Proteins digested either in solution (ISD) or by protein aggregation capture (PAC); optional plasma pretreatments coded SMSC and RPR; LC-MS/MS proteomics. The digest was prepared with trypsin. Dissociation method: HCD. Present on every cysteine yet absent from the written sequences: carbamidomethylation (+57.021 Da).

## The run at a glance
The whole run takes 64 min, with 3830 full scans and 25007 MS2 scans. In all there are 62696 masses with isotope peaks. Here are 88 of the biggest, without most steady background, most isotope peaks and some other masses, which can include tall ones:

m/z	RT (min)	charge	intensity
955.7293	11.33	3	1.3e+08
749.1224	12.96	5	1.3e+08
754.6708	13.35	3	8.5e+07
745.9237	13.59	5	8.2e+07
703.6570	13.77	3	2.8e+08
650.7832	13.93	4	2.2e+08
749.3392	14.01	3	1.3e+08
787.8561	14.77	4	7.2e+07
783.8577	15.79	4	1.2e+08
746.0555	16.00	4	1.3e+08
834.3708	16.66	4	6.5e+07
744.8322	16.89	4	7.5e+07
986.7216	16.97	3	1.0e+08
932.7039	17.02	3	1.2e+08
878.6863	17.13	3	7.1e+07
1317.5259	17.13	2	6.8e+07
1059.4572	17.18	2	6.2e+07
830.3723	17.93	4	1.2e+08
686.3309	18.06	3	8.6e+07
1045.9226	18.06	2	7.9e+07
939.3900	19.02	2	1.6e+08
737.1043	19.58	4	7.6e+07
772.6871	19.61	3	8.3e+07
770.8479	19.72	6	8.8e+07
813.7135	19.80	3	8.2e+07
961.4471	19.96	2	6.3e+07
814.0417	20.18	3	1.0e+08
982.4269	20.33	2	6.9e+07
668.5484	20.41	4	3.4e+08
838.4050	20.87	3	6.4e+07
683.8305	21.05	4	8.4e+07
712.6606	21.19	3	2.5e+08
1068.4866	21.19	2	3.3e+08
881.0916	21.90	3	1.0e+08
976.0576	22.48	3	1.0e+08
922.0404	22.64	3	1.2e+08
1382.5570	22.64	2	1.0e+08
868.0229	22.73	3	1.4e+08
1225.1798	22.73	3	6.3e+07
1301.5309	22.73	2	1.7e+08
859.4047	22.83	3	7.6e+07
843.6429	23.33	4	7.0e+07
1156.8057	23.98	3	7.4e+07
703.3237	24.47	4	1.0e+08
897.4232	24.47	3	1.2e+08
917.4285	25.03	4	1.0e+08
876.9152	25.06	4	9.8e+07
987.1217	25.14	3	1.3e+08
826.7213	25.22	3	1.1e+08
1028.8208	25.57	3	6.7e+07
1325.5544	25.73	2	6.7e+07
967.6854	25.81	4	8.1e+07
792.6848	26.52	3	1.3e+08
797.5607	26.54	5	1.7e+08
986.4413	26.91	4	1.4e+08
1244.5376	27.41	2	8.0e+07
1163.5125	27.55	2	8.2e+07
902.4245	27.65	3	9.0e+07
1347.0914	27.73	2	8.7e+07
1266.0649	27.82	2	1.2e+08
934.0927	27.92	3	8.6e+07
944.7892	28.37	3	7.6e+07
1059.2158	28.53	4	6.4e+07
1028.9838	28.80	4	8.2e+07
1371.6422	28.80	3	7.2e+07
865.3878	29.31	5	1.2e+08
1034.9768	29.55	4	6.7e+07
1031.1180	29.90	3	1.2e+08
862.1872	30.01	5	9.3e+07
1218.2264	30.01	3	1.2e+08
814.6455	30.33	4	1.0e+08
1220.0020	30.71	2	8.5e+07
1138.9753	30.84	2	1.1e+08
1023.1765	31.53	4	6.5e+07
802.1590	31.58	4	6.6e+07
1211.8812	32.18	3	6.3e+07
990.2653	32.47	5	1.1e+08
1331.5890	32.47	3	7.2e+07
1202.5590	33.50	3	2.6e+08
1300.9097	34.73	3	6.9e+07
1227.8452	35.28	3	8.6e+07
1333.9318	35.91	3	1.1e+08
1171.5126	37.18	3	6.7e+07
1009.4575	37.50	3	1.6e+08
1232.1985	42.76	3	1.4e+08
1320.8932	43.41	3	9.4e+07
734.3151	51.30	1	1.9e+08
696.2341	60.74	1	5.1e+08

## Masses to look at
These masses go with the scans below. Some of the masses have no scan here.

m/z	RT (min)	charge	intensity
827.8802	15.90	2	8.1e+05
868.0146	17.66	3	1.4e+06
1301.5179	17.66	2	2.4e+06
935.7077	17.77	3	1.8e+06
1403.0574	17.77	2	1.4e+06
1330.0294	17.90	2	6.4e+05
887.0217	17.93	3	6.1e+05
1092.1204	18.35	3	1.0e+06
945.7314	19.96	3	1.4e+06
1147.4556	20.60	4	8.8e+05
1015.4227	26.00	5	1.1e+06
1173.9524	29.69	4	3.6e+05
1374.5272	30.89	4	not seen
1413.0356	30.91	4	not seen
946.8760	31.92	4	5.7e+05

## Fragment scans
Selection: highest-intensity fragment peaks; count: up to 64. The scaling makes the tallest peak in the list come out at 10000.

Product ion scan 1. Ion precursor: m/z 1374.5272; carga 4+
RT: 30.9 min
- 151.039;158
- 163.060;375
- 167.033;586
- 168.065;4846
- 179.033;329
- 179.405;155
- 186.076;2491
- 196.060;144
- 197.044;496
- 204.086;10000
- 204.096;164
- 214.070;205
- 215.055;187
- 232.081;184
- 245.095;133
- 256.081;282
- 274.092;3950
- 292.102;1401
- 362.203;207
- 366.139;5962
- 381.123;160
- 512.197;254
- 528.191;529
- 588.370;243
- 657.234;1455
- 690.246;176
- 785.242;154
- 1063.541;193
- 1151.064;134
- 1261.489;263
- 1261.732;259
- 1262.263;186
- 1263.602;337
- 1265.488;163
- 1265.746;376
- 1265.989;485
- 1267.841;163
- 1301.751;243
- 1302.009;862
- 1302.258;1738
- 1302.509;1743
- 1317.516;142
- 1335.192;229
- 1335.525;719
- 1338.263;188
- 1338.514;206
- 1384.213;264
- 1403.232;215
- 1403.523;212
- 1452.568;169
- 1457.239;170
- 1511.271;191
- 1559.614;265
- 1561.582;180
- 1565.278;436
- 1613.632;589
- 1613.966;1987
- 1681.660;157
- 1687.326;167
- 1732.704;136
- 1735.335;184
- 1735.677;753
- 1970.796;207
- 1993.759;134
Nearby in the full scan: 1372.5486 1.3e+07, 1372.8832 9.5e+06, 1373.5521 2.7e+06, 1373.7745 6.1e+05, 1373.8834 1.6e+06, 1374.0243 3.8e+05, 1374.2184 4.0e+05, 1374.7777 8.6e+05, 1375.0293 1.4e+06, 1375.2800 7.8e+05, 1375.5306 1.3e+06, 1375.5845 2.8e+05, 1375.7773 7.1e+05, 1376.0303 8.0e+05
Identified fragments: nothing assigned
Best match: unknown

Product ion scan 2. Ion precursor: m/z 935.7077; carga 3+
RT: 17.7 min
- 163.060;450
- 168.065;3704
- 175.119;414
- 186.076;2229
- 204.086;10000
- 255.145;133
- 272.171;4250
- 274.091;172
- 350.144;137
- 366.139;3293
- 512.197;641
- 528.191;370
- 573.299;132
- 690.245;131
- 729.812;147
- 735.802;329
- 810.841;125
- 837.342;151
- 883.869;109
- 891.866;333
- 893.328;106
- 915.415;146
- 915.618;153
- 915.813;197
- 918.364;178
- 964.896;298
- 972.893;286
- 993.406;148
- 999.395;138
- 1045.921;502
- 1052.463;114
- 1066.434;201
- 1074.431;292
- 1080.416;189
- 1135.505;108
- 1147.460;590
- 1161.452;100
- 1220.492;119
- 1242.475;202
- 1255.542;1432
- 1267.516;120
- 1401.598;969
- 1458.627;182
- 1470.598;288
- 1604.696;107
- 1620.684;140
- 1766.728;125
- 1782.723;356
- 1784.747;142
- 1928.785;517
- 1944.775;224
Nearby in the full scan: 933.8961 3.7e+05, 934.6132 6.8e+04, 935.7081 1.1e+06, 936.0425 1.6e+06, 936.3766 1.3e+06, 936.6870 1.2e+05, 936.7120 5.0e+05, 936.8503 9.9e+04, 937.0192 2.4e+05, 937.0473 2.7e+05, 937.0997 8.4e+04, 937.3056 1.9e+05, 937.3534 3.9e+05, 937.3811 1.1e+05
Identified fragments:
oxonium HexNAc-2H2O	168.07
y1	175.12
oxonium HexNAc-H2O	186.08
oxonium HexNAc	204.09
y2-NH3	255.15
y2	272.17
oxonium HexHexNAc	366.14
oxonium HexHexNAcFuc	512.20
oxonium Hex2HexNAc	528.19
y5	573.30
Y2^2	729.81
Y3^2	810.84
Y4^2	891.87
Y5^2	972.89
Y0	1052.46
Y1	1255.54
Y1+Fuc	1401.60
Y2	1458.63
Y2+Fuc	1604.70
Y3	1620.68
Y4	1782.72
Y5	1944.78
Best match: SYNDSVDPR plus an N-glycan near 1753 Da; its composition is open (prob. 90%)

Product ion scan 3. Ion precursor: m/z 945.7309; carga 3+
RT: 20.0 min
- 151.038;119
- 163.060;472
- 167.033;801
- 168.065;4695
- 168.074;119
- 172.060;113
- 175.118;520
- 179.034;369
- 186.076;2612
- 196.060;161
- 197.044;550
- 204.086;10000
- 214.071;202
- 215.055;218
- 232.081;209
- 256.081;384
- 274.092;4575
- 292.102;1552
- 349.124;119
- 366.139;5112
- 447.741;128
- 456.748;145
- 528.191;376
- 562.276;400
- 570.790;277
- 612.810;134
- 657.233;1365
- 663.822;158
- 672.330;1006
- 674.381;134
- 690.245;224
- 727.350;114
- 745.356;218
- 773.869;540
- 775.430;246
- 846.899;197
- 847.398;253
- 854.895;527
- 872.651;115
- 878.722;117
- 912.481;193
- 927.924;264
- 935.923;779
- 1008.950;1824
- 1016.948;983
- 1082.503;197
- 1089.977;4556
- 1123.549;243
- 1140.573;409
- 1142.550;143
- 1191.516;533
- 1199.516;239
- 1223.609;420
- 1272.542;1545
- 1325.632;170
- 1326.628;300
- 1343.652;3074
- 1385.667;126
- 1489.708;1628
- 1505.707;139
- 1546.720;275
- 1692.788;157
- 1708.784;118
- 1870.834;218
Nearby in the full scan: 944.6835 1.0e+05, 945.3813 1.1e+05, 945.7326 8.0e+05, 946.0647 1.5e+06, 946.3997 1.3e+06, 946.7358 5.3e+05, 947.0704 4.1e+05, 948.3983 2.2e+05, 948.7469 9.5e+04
Identified fragments:
oxonium HexNAc-2H2O	168.07
y1	175.12
oxonium HexNAc-H2O	186.08
oxonium HexNAc	204.09
oxonium NeuAc-H2O	274.09
oxonium NeuAc	292.10
b3-NH3	349.12
oxonium HexHexNAc	366.14
y8-H2O^2	447.74
y8^2	456.75
oxonium Hex2HexNAc	528.19
Y0^2	570.79
oxonium HexHexNAcNeuAc	657.23
Y1^2	672.33
y6	674.38
Y1+Fuc^2	745.36
Y2^2	773.87
y7	775.43
Y2+Fuc^2	846.90
Y2+Fuc^2+i	847.40
Y3^2	854.90
y8	912.48
Y4^2	935.92
Y5^2	1016.95
Y0	1140.57
Y1	1343.65
Y1+Fuc	1489.71
Y2	1546.72
Y2+Fuc	1692.79
Y3	1708.78
Y4	1870.83
Best match: NN(+1694.60)HTASILDR (prob. 90%)

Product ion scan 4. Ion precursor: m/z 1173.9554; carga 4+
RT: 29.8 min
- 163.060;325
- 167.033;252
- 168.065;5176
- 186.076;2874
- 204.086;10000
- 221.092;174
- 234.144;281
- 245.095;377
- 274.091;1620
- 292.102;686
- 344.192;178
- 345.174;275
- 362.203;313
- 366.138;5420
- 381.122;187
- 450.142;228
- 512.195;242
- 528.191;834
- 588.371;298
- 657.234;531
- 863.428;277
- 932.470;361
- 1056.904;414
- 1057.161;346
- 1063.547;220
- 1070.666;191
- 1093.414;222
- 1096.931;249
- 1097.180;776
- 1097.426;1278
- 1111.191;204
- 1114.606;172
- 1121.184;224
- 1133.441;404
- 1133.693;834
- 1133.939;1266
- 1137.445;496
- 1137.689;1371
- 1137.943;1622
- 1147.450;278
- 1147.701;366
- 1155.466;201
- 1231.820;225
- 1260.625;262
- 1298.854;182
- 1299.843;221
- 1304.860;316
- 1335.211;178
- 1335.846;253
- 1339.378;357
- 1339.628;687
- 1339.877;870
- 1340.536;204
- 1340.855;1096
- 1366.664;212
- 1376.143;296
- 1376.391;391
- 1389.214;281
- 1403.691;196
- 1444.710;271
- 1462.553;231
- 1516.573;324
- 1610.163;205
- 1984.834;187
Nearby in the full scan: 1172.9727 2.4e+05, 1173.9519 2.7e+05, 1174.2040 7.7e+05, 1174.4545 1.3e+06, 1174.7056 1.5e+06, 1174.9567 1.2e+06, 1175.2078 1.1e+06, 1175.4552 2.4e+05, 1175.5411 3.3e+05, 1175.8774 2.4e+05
Identified fragments: nothing assigned
Best match: none found

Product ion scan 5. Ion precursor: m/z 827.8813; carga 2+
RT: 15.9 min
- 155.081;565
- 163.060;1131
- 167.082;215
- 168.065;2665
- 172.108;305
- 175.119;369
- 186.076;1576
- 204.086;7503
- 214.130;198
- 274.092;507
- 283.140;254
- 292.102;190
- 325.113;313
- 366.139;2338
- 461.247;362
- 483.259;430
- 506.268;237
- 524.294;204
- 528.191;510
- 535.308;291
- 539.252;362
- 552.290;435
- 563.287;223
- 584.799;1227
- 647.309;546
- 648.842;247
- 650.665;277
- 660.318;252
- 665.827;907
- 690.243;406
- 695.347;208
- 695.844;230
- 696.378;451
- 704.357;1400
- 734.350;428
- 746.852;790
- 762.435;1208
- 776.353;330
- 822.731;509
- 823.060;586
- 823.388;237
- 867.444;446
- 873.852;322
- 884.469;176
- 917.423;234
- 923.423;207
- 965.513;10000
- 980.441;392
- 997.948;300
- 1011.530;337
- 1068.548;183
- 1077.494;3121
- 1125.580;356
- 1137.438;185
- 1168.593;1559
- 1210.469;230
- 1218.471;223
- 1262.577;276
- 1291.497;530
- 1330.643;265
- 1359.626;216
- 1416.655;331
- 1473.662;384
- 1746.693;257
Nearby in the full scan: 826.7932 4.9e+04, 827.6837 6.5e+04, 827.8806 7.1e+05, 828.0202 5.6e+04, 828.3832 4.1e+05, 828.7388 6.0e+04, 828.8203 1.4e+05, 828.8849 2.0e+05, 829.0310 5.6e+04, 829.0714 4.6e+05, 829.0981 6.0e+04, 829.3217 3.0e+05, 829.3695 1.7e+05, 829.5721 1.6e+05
Identified fragments: nothing assigned
Best match: unknown

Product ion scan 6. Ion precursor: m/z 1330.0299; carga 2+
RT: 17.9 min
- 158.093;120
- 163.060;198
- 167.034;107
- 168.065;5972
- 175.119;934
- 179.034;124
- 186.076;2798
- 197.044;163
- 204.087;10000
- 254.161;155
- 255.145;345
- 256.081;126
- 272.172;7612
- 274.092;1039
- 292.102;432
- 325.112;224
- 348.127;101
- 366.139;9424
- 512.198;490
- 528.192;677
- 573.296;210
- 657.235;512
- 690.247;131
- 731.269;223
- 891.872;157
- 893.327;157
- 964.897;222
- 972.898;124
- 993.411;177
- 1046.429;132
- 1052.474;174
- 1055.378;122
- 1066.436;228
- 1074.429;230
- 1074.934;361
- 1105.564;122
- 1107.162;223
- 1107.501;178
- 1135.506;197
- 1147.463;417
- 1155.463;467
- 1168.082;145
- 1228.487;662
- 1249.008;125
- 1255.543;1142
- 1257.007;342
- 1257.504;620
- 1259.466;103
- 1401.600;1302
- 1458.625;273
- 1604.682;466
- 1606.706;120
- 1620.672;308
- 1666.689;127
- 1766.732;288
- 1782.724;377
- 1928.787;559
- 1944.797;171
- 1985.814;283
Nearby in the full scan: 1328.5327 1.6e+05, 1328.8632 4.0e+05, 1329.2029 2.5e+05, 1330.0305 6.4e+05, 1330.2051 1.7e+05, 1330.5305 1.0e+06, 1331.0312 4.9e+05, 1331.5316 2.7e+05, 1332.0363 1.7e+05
Identified fragments:
y1-NH3	158.09
oxonium HexNAc-2H2O	168.07
y1	175.12
oxonium HexNAc-H2O	186.08
oxonium HexNAc	204.09
y2-H2O	254.16
y2-NH3	255.15
y2	272.17
oxonium HexHexNAc	366.14
oxonium HexHexNAcFuc	512.20
oxonium Hex2HexNAc	528.19
y5	573.30
Y4^2	891.87
Y5^2	972.90
Y0	1052.47
Y1	1255.54
Y1+Fuc	1401.60
Y2	1458.63
Y2+Fuc	1604.68
Y3	1620.67
Y4	1782.72
Y5	1944.80
Best match: SYNDSVDPR, glycosylated (about 1607 Da of glycan, composition uncertain) (prob. 90%)

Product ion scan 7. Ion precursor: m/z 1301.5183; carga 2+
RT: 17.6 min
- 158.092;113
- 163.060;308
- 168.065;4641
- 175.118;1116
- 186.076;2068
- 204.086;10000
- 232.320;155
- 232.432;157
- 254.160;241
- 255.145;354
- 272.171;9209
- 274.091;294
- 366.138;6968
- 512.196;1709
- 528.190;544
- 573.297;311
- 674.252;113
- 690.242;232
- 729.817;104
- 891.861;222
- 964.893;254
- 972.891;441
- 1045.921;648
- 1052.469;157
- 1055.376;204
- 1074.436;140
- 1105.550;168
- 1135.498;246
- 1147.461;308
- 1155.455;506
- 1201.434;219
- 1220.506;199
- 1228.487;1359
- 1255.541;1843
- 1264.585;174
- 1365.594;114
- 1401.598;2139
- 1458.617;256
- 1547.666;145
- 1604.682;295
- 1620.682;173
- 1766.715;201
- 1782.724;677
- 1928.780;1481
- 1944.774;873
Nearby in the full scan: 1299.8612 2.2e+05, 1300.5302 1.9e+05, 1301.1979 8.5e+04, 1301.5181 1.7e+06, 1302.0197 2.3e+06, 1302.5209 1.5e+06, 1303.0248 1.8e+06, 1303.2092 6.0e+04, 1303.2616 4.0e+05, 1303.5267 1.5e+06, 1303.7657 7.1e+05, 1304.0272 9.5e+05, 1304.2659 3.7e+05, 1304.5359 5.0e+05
Identified fragments:
y1-NH3	158.09
oxonium HexNAc-2H2O	168.07
y1	175.12
oxonium HexNAc-H2O	186.08
oxonium HexNAc	204.09
y2-H2O	254.16
y2-NH3	255.15
y2	272.17
oxonium HexHexNAc	366.14
oxonium HexHexNAcFuc	512.20
oxonium Hex2HexNAc	528.19
y5	573.30
Y2^2	729.82
Y4^2	891.86
Y5^2	972.89
Y0	1052.47
Y1	1255.54
Y1+Fuc	1401.60
Y2	1458.62
Y2+Fuc	1604.68
Y3	1620.68
Y4	1782.72
Y5	1944.77
Best match: SYNDSVDPR carrying about 1550 Da of N-glycan of unsettled composition (prob. 90%)

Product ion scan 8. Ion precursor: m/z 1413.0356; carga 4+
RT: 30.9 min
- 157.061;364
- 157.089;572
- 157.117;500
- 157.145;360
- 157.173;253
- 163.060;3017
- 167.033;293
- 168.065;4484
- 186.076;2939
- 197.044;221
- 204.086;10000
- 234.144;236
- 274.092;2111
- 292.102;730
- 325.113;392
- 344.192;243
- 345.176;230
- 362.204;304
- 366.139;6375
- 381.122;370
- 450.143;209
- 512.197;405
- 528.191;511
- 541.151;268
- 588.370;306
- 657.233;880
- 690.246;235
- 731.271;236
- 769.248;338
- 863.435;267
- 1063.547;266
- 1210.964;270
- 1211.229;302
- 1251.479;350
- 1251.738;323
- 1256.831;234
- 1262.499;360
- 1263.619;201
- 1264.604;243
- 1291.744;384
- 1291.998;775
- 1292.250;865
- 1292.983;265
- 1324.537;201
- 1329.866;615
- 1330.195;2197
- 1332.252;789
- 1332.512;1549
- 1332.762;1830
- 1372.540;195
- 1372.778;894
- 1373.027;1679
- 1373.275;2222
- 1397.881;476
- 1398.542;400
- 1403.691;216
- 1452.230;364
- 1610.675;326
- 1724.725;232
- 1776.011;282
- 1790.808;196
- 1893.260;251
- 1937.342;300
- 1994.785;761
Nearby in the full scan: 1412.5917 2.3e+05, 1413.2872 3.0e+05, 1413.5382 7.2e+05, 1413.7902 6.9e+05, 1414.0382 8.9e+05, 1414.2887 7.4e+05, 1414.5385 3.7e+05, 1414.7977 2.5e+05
Identified fragments: nothing assigned
Best match: unknown

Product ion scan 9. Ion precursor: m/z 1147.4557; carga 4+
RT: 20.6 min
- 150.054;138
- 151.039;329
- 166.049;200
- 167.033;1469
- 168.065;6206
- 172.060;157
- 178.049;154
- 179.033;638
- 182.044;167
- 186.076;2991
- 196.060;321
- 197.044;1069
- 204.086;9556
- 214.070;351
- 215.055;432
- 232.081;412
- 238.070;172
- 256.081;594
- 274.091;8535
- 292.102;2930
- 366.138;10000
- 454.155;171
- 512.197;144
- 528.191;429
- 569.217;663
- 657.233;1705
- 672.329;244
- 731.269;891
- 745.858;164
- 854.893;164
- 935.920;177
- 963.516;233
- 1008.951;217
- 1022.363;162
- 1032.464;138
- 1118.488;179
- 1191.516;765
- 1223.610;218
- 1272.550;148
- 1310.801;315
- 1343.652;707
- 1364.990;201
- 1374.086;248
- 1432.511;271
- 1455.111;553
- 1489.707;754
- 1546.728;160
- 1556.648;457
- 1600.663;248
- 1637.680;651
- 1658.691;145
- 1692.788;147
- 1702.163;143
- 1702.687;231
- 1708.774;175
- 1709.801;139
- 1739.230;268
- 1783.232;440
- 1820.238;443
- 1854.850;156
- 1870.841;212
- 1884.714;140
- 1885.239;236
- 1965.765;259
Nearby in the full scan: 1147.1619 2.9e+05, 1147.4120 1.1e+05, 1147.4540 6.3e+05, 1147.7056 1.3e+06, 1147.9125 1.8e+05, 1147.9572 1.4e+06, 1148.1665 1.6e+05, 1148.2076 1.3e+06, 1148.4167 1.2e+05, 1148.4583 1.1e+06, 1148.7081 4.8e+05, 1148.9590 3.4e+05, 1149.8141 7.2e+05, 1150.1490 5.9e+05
Identified fragments: nothing assigned
Best match: not identified

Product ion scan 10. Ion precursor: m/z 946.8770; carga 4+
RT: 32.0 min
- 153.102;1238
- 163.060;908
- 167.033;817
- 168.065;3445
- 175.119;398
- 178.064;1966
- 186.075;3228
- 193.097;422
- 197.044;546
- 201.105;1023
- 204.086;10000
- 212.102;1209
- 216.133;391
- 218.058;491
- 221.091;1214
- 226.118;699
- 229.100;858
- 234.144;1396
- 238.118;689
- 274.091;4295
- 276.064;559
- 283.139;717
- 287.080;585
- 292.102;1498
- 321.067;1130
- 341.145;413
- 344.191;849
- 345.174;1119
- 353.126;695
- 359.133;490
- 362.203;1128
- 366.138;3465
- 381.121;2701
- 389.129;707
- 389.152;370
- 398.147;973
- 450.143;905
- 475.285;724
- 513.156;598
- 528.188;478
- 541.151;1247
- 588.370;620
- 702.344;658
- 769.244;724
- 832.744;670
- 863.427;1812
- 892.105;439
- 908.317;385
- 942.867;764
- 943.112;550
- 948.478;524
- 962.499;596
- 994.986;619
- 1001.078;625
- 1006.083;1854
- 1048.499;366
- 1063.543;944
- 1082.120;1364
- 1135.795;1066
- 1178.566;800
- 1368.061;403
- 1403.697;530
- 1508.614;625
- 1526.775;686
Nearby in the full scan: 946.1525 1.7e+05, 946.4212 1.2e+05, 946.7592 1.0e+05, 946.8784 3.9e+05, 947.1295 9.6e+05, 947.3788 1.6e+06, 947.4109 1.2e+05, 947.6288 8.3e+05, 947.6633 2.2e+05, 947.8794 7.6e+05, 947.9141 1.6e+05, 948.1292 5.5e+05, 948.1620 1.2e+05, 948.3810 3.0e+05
Identified fragments:
a2	193.10
y2-H2O	216.13
b2	221.09
y2	234.14
internal PNA	283.14
internal PQD	341.15
y3-H2O	344.19
y3-NH3	345.17
a3	353.13
y3	362.20
b3	381.12
internal CPM	389.13
y4	475.29
a4	513.16
b4	541.15
y5	588.37
y12^2	702.34
b6	769.24
y7	863.43
y8	962.50
y25^3	1006.08
y9	1063.54
y27^3	1082.12
y10	1178.57
y25^2	1508.61
Best match: YGCCPMPNATCCSDHLHCCPQDTVCDLIQSK (prob. 90%)

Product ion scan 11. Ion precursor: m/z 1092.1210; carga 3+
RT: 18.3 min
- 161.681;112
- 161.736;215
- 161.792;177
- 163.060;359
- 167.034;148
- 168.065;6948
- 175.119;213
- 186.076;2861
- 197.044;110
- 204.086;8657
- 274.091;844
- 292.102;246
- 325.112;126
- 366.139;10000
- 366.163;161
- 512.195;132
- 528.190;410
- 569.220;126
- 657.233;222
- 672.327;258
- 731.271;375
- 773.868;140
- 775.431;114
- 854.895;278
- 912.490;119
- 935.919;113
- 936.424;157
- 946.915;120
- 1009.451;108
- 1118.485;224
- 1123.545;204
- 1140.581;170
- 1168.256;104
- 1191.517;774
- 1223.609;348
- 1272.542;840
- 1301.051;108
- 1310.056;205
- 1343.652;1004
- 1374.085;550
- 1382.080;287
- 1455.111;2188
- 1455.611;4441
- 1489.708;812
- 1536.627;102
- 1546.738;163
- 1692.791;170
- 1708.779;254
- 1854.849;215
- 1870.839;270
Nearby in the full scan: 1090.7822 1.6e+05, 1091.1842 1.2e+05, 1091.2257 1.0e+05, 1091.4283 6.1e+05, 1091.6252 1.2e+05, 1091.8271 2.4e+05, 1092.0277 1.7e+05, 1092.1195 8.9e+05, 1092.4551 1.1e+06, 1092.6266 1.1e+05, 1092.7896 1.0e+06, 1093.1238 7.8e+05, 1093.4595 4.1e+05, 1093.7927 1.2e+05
Identified fragments:
oxonium HexNAc-2H2O	168.07
y1	175.12
oxonium HexNAc-H2O	186.08
oxonium HexNAc	204.09
oxonium HexHexNAc	366.14
oxonium HexHexNAcFuc	512.20
oxonium Hex2HexNAc	528.19
Y1^2	672.33
Y2^2	773.87
y7	775.43
Y3^2	854.90
y8	912.49
Y4^2	935.92
Y4^2+i	936.42
Y0	1140.58
Y1	1343.65
Y1+Fuc	1489.71
Y2	1546.74
Y2+Fuc	1692.79
Y3	1708.78
Y4	1870.84
Best match: NNHTASILDR, glycosylated (about 2134 Da of glycan, composition uncertain) (prob. 90%)

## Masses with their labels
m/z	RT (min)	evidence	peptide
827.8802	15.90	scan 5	no label
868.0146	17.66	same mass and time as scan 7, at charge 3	SYNDSVDPR carrying about 1550 Da of N-glycan of unsettled composition
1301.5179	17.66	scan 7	SYNDSVDPR with an N-glycan of about 1550 Da, composition not settled
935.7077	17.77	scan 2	SYNDSVDPR carrying about 1753 Da of N-glycan of unsettled composition
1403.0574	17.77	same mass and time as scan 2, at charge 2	SYNDSVDPR carrying about 1753 Da of N-glycan of unsettled composition
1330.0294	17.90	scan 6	SYNDSVDPR carrying about 1607 Da of N-glycan of unsettled composition
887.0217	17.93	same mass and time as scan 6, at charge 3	SYNDSVDPR with an N-glycan of about 1607 Da, composition not settled
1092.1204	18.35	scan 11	NNHTASILDR carrying about 2134 Da of N-glycan of unsettled composition
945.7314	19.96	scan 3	NN(+1694.60)HTASILDR
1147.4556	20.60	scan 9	no label
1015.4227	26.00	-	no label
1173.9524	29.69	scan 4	no label
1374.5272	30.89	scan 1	no label
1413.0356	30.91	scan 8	no label
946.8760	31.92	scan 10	YGCCPMPNATCCSDHLHCCPQDTVCDLIQSK